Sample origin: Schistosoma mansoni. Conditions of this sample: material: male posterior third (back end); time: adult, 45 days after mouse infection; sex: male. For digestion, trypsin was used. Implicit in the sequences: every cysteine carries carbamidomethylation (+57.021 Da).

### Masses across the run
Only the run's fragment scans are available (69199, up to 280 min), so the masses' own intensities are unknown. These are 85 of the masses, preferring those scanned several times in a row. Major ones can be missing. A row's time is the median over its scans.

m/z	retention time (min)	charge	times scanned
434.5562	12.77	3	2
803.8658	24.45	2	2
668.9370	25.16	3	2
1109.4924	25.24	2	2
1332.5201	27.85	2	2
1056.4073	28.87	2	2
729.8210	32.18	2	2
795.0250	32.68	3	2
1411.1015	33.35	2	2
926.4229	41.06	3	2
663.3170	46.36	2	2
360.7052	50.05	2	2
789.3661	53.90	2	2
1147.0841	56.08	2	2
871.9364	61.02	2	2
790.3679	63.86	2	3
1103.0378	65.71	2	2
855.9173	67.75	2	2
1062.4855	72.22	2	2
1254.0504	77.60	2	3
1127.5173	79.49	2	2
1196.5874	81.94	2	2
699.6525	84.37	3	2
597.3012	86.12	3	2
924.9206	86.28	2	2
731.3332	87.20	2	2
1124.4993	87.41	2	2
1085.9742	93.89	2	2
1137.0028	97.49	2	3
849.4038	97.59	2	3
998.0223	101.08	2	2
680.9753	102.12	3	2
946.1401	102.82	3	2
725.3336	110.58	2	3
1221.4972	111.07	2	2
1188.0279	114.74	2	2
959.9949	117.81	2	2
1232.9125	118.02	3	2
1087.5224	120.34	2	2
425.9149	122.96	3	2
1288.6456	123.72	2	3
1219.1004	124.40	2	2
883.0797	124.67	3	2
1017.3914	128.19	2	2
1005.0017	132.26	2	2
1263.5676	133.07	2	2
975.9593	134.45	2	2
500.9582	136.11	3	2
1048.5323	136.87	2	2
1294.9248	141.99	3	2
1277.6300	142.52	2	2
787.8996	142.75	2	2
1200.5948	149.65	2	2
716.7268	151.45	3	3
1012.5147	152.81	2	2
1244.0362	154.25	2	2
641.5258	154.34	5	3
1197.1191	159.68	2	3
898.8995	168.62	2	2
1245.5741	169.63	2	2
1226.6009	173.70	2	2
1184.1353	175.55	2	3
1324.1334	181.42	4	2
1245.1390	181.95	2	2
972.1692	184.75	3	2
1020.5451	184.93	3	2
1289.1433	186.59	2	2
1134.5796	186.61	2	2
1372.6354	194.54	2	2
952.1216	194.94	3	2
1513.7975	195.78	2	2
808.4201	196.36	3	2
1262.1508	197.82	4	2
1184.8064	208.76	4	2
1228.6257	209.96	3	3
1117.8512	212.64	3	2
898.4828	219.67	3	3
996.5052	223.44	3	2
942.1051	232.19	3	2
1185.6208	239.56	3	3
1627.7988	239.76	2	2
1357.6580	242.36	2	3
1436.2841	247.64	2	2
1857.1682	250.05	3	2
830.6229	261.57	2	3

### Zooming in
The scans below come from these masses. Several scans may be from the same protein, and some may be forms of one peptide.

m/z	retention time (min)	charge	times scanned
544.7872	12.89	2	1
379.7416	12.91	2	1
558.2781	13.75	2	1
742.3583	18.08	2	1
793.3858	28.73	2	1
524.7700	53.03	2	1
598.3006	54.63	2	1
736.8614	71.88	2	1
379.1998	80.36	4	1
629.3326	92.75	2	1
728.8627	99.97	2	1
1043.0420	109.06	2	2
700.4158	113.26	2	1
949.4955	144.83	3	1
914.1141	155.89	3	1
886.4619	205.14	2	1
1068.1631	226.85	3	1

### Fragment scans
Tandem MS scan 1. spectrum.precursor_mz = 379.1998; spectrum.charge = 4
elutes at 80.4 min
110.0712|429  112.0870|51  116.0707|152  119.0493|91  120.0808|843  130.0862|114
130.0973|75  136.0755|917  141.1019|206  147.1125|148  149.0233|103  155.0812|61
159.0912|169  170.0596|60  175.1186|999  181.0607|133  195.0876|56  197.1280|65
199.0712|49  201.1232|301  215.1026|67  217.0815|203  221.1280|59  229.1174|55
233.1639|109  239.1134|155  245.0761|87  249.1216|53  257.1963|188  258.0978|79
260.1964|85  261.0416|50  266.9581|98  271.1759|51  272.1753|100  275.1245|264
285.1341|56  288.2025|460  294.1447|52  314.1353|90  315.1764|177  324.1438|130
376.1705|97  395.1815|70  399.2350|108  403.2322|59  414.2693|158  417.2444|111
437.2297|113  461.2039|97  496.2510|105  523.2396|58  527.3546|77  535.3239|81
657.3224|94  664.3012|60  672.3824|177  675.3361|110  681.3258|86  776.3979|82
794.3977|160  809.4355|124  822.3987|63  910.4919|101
Top candidate: VDEFITHHFQLK, 99%
Source protein: S-(hydroxymethyl)glutathione dehydrogenase (G4VR32)
Peak identities: {"y1": 147.11, "y2": 260.20, "y4": 535.32, "y5": 672.38, "y6": 809.44, "y7": 910.49, "b2": 215.10, "y1-NH3": 130.09, "b11-H2O²⁺": 675.34, "THH internal": 376.17, "THHF internal": 523.24, "imm. H": 110.07, "imm. F": 120.08}

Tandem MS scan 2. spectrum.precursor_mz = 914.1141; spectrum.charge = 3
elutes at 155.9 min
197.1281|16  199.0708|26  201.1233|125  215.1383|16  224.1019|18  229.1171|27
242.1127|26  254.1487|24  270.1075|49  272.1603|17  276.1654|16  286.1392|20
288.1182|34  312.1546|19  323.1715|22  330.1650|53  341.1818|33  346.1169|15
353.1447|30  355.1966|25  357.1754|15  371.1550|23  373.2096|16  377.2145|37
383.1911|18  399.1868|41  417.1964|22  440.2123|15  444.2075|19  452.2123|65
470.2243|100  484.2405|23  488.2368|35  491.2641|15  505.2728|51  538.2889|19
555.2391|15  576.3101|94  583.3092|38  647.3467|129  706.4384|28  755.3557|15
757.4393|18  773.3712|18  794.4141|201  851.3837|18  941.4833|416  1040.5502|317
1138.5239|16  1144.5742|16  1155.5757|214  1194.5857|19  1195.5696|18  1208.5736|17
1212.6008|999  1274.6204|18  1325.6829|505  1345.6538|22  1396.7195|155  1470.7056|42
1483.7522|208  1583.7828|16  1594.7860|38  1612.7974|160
Top candidate: ISAANELCNALIGQGHSEAAEIASWK, 60%; or another sequence or form, 40%
Source protein: Spectrin beta chain (A0A3Q0KNV9), if the peptide is right
Peak identities: {"y4": 491.26, "y14": 1470.71, "y15": 1583.78, "y18²⁺": 941.48, "b2": 201.12, "b3": 272.16, "b3-H2O": 254.15, "b5-NH3": 440.21, "b24-H2O²⁺": 1195.57}

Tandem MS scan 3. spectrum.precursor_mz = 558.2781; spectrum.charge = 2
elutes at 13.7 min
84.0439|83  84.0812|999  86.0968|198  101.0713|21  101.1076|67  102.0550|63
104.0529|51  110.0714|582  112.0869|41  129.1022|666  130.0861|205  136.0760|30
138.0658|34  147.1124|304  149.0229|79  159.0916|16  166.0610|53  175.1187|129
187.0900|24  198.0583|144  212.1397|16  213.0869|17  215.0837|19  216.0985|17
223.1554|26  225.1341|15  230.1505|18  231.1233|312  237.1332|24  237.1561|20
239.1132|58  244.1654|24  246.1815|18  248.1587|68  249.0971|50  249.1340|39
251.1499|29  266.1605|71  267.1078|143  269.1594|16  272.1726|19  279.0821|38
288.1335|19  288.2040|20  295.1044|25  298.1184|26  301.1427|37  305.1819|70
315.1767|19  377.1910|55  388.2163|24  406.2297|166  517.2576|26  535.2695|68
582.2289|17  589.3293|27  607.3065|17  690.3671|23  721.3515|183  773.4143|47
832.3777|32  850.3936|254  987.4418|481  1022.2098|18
Top candidate: KHEWETGTK, 99%
Source protein: Spectrin beta chain (A0A3Q0KNV9)
Peak identities: {"y1": 147.11, "y2": 248.16, "y3": 305.18, "y4": 406.23, "y5": 535.27, "y6": 721.35, "y7": 850.39, "y8": 987.44, "b2": 266.16, "y1-H2O": 129.10, "y1-NH3": 130.09, "y2-H2O": 230.15, "y4-H2O": 388.22, "y5-H2O": 517.26, "y7-H2O": 832.38, "b2-NH3": 249.13, "b3-H2O": 377.19, "a1": 101.11, "HE-CO internal": 239.11, "HE-H2O internal": 249.10, "HE internal": 267.11, "HEWE internal": 582.23, "imm. E-H2O": 84.04, "imm. K-NH3": 84.08, "imm. E": 102.06, "imm. H": 110.07, "imm. W": 159.09}

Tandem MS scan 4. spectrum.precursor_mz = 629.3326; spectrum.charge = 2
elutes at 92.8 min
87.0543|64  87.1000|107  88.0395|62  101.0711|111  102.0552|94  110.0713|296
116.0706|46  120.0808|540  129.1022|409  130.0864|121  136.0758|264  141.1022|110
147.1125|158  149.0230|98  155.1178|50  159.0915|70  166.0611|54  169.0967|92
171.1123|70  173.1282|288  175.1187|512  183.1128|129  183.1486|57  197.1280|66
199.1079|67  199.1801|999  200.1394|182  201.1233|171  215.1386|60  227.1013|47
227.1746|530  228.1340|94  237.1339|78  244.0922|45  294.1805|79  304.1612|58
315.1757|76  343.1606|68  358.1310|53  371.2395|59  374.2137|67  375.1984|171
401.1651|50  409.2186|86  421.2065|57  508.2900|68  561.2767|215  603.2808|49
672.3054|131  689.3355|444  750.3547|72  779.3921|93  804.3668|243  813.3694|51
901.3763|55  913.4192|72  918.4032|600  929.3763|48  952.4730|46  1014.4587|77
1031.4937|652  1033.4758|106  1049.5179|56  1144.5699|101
Top candidate: ILLNDQWAER, 99%
Source protein: Spectrin beta chain (A0A3Q0KNV9)
Peak identities: {"y1": 175.12, "y2": 304.16, "y3": 375.20, "y4": 561.28, "y5": 689.34, "y6": 804.37, "y7": 918.40, "y8": 1031.49, "y9": 1144.57, "b2": 227.17, "y5-NH3": 672.31, "y7-NH3": 901.38, "y8-NH3": 1014.46, "a2": 199.18, "LN-CO internal": 200.14, "LN internal": 228.13, "DQ internal": 244.09, "LND internal": 343.16, "imm. N": 87.05, "imm. D": 88.04, "imm. Q": 101.07, "imm. E": 102.06, "imm. W": 159.09}

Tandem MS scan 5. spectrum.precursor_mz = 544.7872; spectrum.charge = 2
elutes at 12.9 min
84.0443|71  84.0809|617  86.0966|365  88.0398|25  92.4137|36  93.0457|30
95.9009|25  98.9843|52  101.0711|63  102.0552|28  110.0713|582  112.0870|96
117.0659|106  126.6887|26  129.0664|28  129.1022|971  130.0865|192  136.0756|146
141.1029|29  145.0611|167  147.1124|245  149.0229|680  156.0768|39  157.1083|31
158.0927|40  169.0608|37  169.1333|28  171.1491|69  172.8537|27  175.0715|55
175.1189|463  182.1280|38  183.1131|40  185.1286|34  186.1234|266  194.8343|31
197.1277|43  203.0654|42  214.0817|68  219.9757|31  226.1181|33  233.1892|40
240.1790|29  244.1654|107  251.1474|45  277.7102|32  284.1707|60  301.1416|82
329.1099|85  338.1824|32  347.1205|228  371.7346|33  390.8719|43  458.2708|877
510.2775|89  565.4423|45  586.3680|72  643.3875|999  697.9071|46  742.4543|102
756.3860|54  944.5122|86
Top candidate: GSSDVGKPVSR, 99%
Source protein: Spectrin beta chain (A0A3Q0KNV9)
Peak identities: {"y1": 175.12, "y4": 458.27, "y5": 586.37, "y6": 643.39, "y7": 742.45, "y7²⁺": 371.73, "y9": 944.51, "b2": 145.06, "b4": 347.12, "y1-H2O": 157.11, "y1-NH3": 158.09, "b3-H2O": 214.08, "b4-H2O": 329.11, "a2": 117.07, "imm. K-NH3": 84.08, "imm. D": 88.04, "imm. R-NH3": 112.09}

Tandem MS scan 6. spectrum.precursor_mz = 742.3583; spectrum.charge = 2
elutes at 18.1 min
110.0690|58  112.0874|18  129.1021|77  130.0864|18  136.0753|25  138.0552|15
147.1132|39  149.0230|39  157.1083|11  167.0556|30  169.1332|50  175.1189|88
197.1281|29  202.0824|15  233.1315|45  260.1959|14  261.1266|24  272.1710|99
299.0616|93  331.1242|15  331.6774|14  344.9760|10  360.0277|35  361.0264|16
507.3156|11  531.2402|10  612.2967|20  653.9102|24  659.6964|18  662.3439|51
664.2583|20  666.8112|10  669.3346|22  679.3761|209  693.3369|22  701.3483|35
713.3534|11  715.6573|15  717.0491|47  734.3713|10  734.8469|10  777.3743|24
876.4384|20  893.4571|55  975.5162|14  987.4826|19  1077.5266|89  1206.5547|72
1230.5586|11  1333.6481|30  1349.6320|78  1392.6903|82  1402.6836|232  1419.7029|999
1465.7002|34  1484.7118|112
Top candidate: M[+15.9949]LSNEVDNHRPR, 90%
Source protein: Spectrin beta chain (A0A3Q0KNV9)
Peak identities: {"y1": 175.12, "y2": 272.17, "y5": 679.38, "y10²⁺": 612.30, "b2": 261.13, "y1-H2O": 157.11, "y5-NH3": 662.34, "y6-NH3": 777.37, "y7-NH3": 876.44, "y10-NH3": 1206.55, "b2-CH4SO": 197.13, "a2": 233.13, "SNE internal": 331.12, "imm. H": 110.07, "imm. R-NH3": 112.09}

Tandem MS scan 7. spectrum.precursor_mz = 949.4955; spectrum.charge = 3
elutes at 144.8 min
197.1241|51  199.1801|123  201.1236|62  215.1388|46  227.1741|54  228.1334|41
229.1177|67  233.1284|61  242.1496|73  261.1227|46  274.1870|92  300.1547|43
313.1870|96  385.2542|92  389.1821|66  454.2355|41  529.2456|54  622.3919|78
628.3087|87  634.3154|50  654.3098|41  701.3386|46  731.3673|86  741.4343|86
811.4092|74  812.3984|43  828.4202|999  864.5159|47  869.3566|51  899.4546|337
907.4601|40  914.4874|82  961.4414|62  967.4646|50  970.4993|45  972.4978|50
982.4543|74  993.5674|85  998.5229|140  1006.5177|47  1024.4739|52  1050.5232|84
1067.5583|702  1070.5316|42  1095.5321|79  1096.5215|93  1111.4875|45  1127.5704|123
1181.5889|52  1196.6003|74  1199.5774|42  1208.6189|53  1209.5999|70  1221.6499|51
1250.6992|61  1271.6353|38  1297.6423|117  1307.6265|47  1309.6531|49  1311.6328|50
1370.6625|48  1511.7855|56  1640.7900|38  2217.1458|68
Top candidate: AAVAWEPSKPLVIEEVEVAPPSSGEVR, 90%
Source protein: S-(hydroxymethyl)glutathione dehydrogenase (G4VR32)
Peak identities: {"y2": 274.19, "y6": 634.32, "y7": 731.37, "y8": 828.42, "y9": 899.45, "y10": 998.52, "y11": 1127.57, "b3": 242.15, "b4": 313.19, "b6": 628.31, "b8": 812.40, "y12-H2O": 1208.62, "y12-NH3": 1209.60, "EVA internal": 300.15, "PSKPLV internal": 622.39}

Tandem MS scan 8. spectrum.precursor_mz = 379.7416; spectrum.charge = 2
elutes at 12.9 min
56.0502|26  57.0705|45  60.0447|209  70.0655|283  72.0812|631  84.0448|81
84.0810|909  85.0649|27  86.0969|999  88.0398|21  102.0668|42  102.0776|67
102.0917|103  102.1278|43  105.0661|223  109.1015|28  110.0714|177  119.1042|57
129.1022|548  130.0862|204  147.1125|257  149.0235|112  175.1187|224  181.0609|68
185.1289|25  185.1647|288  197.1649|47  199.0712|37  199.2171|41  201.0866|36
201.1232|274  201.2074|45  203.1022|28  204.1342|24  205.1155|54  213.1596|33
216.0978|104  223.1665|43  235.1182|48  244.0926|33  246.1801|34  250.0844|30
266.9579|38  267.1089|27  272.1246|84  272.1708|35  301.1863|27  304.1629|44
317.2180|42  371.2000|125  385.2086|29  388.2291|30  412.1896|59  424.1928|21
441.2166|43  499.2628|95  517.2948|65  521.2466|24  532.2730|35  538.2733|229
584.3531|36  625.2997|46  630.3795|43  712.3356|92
Top candidate: KIAEAVK, 98%
Source protein: Spectrin beta chain (A0A3Q0KNV9)
Peak identities: {"y1": 147.11, "y2": 246.18, "y3": 317.22, "y5": 517.29, "y6": 630.38, "y1-H2O": 129.10, "y1-NH3": 130.09, "AEA internal": 272.12, "IAEA internal": 385.21, "imm. V": 72.08, "imm. E-H2O": 84.04, "imm. K-NH3": 84.08, "imm. L/I": 86.10}

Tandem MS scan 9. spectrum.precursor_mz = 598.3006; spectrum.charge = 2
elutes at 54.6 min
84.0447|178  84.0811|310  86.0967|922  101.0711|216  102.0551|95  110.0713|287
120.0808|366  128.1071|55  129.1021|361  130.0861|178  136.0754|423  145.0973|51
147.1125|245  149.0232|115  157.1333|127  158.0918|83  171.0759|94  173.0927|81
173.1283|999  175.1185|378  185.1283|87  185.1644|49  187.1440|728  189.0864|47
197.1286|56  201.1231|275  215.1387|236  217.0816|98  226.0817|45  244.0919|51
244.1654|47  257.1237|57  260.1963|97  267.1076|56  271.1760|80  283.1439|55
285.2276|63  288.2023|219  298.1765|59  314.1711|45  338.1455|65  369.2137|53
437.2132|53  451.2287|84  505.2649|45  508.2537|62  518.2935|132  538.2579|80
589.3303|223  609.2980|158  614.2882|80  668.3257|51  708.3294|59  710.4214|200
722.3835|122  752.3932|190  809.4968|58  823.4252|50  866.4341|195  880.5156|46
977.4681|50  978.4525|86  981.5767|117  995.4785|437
Top candidate: TVENYATEIR, 99%
Source protein: Spectrin beta chain (A0A3Q0KNV9)
Peak identities: {"y1": 175.12, "y2": 288.20, "y4": 518.29, "y5": 589.33, "y6": 752.39, "y7": 866.43, "y8": 995.48, "b2": 201.12, "y1-NH3": 158.09, "y2-NH3": 271.18, "y8-H2O": 977.47, "y8-NH3": 978.45, "a2": 173.13, "AT-CO internal": 145.10, "AT internal": 173.09, "EN-H2O internal": 226.08, "EN internal": 244.09, "imm. E-H2O": 84.04, "imm. L/I": 86.10, "imm. E": 102.06, "imm. Y": 136.08}

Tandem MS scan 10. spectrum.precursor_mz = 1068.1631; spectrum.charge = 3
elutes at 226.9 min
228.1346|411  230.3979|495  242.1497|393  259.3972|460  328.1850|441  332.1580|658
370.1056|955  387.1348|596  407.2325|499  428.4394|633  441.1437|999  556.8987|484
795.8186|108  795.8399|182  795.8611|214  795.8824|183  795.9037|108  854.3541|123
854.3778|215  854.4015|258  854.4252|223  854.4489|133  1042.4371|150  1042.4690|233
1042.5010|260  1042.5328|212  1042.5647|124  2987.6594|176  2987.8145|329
Top candidate: no reliable match

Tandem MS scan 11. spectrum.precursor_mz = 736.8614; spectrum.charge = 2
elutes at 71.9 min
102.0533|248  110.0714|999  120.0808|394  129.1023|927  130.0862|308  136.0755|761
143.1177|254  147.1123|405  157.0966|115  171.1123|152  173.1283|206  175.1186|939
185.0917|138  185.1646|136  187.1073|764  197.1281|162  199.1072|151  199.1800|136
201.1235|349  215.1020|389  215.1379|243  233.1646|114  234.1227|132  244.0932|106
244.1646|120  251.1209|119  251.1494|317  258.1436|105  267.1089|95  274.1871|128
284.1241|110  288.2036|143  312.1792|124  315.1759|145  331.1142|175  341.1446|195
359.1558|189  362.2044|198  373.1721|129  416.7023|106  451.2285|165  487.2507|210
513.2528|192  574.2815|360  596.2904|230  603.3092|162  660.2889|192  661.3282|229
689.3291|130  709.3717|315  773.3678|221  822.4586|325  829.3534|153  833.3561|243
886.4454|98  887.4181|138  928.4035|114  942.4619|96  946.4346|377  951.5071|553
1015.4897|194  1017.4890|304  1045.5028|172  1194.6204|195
Top candidate: DVSGVELLM[+15.9949]NSHR, 99%
Source protein: Spectrin beta chain (A0A3Q0KNV9)
Peak identities: {"y1": 175.12, "y2": 312.18, "y4": 513.25, "y5": 660.29, "y6": 773.37, "y7": 886.45, "y8": 1015.49, "b2": 215.10, "b4": 359.16, "y5-CH4SO": 596.29, "y6-CH4SO": 709.37, "y7-CH4SO": 822.46, "y11-CH4SO": 1194.62, "b3-H2O": 284.12, "b4-H2O": 341.14, "b9-H2O": 942.46, "a2": 187.11, "SGVE internal": 373.17, "imm. E": 102.05, "imm. H": 110.07}

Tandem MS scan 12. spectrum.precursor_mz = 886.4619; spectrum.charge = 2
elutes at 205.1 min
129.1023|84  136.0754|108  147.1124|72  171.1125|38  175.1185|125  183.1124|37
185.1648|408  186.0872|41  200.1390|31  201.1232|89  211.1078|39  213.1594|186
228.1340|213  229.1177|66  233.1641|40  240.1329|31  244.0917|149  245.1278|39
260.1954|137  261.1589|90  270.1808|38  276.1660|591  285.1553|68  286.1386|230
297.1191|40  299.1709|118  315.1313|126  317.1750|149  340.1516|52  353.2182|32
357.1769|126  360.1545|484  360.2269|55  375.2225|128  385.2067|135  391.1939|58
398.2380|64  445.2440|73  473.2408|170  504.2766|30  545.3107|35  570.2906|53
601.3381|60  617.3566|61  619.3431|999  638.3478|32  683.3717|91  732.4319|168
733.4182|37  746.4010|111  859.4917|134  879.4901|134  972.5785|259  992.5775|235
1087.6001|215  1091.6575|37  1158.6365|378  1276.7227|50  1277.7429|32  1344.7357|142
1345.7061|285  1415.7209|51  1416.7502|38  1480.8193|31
Top candidate: INEAWADLLELIDTR, 99%
Source protein: Spectrin beta chain (A0A3Q0KNV9)
Peak identities: {"y1": 175.12, "y2": 276.17, "y3": 391.19, "y4": 504.28, "y5": 617.36, "y6": 746.40, "y7": 859.49, "y8": 972.58, "y9": 1087.60, "y10": 1158.64, "y11": 1344.74, "b2": 228.13, "b3": 357.18, "b2-NH3": 211.11, "b3-NH3": 340.15, "a2": 200.14, "NEA-H2O internal": 297.12, "NEA internal": 315.13}

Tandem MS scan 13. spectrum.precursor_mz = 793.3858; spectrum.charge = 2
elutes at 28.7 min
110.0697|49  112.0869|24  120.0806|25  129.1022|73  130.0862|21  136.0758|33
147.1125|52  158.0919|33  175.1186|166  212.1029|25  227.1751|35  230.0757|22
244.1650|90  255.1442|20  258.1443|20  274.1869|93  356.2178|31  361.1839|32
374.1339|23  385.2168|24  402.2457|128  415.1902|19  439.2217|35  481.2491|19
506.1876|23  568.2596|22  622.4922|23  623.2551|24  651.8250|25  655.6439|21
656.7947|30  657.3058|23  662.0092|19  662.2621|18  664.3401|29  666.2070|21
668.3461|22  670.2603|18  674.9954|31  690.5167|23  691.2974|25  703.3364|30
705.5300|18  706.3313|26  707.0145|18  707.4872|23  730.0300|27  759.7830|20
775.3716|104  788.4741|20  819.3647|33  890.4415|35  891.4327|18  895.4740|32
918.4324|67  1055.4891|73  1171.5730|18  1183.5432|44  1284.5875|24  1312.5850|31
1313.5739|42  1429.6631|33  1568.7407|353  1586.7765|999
Top candidate: REEFEQVHQEVR, 99%
Source protein: Spectrin beta chain (A0A3Q0KNV9)
Peak identities: {"y1": 175.12, "y2": 274.19, "y5": 668.35, "y7": 895.47, "y9": 1171.57, "y11": 1429.66, "b3": 415.19, "b5": 691.30, "b6": 819.36, "b7": 918.43, "b8": 1055.49, "b9": 1183.54, "b10": 1312.59, "b10²⁺": 656.79, "b11²⁺": 706.33, "y1-NH3": 158.09, "y3-H2O": 385.22, "a10": 1284.59, "imm. H": 110.07, "imm. R-NH3": 112.09, "imm. F": 120.08}

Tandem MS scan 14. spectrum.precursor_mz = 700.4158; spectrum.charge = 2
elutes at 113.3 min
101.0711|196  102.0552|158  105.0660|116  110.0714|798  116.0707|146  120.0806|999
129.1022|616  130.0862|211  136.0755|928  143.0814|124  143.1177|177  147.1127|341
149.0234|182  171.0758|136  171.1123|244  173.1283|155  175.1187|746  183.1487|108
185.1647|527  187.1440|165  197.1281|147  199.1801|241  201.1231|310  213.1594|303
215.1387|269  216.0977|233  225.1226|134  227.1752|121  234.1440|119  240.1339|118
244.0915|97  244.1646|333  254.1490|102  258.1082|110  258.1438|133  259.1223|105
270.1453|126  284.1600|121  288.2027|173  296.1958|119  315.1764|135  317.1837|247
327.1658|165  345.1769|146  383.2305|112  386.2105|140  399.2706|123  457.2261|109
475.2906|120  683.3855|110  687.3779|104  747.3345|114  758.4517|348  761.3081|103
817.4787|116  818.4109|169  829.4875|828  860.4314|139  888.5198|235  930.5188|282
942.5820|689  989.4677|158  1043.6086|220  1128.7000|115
Top candidate: LGSSLLATQQLIR, 99%
Source protein: Spectrin beta chain (A0A3Q0KNV9)
Peak identities: {"y1": 175.12, "y2": 288.20, "y6": 758.45, "y7": 829.49, "b2": 171.11, "b3": 258.14, "b4": 345.18, "b3-H2O": 240.13, "b4-H2O": 327.17, "a2": 143.12, "a4": 317.18, "imm. Q": 101.07}

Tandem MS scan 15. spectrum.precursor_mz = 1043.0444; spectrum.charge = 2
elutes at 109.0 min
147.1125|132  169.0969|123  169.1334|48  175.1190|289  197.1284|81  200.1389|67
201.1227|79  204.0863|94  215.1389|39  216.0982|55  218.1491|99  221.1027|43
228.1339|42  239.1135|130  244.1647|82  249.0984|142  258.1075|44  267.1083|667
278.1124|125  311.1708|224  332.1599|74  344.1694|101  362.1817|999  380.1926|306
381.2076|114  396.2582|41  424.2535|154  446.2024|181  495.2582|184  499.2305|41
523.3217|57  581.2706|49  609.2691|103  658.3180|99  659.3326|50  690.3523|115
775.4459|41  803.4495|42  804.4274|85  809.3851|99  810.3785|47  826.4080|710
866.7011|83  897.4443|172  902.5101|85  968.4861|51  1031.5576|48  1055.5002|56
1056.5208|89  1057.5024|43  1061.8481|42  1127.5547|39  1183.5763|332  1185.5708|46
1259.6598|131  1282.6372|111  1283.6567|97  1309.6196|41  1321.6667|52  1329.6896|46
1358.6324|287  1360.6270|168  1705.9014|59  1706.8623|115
Top candidate: HELPVNLVGASAAPAYNYAK, 99%
Source protein: Spectrin beta chain (A0A3Q0KNV9)
Peak identities: {"y1": 147.11, "y2": 218.15, "y3": 381.21, "y4": 495.26, "y5": 658.32, "y7": 826.41, "y8": 897.44, "y9": 968.49, "y10": 1055.50, "y12": 1183.58, "y13": 1282.64, "y17": 1705.90, "b2": 267.11, "b3": 380.19, "b6": 690.35, "b7": 803.45, "b8": 902.51, "b13": 1259.66, "y2-H2O": 200.14, "y2-NH3": 201.12, "y7-NH3": 809.39, "b2-H2O": 249.10, "b3-H2O": 362.18, "a2": 239.11, "a7": 775.45, "AP internal": 169.10, "PV-CO internal": 169.13, "PV internal": 197.13, "GAS internal": 216.10, "NL internal": 228.13, "YN internal": 278.11, "PVN internal": 311.17, "PAY internal": 332.16, "LPVN internal": 424.25, "PAYN internal": 446.20, "PVNLV internal": 523.32, "PAYNY internal": 609.27}

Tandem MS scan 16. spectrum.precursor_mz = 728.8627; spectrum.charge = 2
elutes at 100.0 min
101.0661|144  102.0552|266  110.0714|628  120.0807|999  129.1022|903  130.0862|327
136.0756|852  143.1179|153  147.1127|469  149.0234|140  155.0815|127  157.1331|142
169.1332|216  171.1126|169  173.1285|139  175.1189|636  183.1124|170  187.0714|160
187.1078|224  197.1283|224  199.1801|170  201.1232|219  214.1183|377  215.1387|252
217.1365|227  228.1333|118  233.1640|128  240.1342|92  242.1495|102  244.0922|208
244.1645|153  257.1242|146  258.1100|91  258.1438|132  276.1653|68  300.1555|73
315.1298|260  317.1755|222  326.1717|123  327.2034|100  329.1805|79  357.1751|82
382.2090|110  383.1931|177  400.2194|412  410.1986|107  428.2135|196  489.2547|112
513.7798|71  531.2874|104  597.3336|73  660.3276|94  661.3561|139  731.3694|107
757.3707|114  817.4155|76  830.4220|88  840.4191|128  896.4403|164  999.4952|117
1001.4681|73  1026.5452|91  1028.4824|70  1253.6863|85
Compared with scan 11, this peptide measures about 16.00 Da lighter. Shared peaks include scan 11's y1. Shifted by that mass: scan 11's y6 to 757.37, y8 to 999.50.
Top candidate: DVSGVELLMNSHR, 90%
Source protein: Spectrin beta chain (A0A3Q0KNV9)
Peak identities: {"y1": 175.12, "y6": 757.37, "y8": 999.50, "a2": 187.11, "imm. E": 102.06, "imm. H": 110.07}

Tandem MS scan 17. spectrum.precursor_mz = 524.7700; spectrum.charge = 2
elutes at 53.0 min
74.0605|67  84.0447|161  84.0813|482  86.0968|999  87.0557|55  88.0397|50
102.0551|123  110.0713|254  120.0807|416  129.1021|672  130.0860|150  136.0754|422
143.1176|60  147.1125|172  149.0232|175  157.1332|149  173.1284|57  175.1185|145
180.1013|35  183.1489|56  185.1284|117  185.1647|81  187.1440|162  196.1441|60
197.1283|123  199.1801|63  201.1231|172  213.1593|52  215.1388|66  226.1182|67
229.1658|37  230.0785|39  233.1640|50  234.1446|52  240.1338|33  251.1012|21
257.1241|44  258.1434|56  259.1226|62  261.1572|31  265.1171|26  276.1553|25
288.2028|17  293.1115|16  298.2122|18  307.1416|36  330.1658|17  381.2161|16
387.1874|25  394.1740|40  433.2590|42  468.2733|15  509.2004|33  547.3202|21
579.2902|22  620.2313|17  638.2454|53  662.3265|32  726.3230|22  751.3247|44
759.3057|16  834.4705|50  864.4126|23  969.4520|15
Top candidate: LALIEDSCK, 99%
Source protein: Spectrin beta chain (A0A3Q0KNV9)
Peak identities: {"y1": 147.11, "y2": 307.14, "y3": 394.17, "y4": 509.20, "y5": 638.25, "y6": 751.32, "y7": 864.41, "b2": 185.13, "b3": 298.21, "y1-H2O": 129.10, "y1-NH3": 130.09, "y5-H2O": 620.23, "a2": 157.13, "imm. E-H2O": 84.04, "imm. K-NH3": 84.08, "imm. L/I": 86.10, "imm. D": 88.04, "imm. E": 102.06}

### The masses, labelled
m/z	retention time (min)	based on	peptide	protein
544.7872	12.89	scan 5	GSSDVGKPVSR	Spectrin beta chain (A0A3Q0KNV9)
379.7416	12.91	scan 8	KIAEAVK	Spectrin beta chain (A0A3Q0KNV9)
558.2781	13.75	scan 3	KHEWETGTK	Spectrin beta chain (A0A3Q0KNV9)
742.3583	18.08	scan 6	M[+15.9949]LSNEVDNHRPR	Spectrin beta chain (A0A3Q0KNV9)
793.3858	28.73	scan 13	REEFEQVHQEVR	Spectrin beta chain (A0A3Q0KNV9)
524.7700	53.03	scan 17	LALIEDSCK	Spectrin beta chain (A0A3Q0KNV9)
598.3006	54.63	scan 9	TVENYATEIR	Spectrin beta chain (A0A3Q0KNV9)
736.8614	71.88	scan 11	DVSGVELLM[+15.9949]NSHR	Spectrin beta chain (A0A3Q0KNV9)
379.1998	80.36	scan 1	VDEFITHHFQLK	S-(hydroxymethyl)glutathione dehydrogenase (G4VR32)
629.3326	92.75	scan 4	ILLNDQWAER	Spectrin beta chain (A0A3Q0KNV9)
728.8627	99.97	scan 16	DVSGVELLMNSHR	Spectrin beta chain (A0A3Q0KNV9)
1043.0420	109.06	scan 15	HELPVNLVGASAAPAYNYAK	Spectrin beta chain (A0A3Q0KNV9)
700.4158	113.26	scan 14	LGSSLLATQQLIR	Spectrin beta chain (A0A3Q0KNV9)
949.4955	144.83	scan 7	AAVAWEPSKPLVIEEVEVAPPSSGEVR	S-(hydroxymethyl)glutathione dehydrogenase (G4VR32)
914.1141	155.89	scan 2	ISAANELCNALIGQGHSEAAEIASWK (uncertain)	Spectrin beta chain (A0A3Q0KNV9), if the peptide is right
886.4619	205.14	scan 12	INEAWADLLELIDTR	Spectrin beta chain (A0A3Q0KNV9)
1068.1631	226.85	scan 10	unknown	-

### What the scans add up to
- Scans 1 and 7: 2 peptides of S-(hydroxymethyl)glutathione dehydrogenase (G4VR32). These scans cover residues 14-40 and 346-357 of its 381 residues.
- Scans 3, 4, 5, 6, 8, 9, 11, 12, 13, 14, 15, 16 and 17: 12 peptides of Spectrin beta chain (A0A3Q0KNV9). These scans cover residues 1463-1474, 1515-1536, 1540-1551, 1650-1659, 1793-1807, 1952-1964, 2010-2019, 2114-2120, 2168-2178, 2187-2195 and 2235-2254 of its 2340 residues. Scan 2 may belong here too.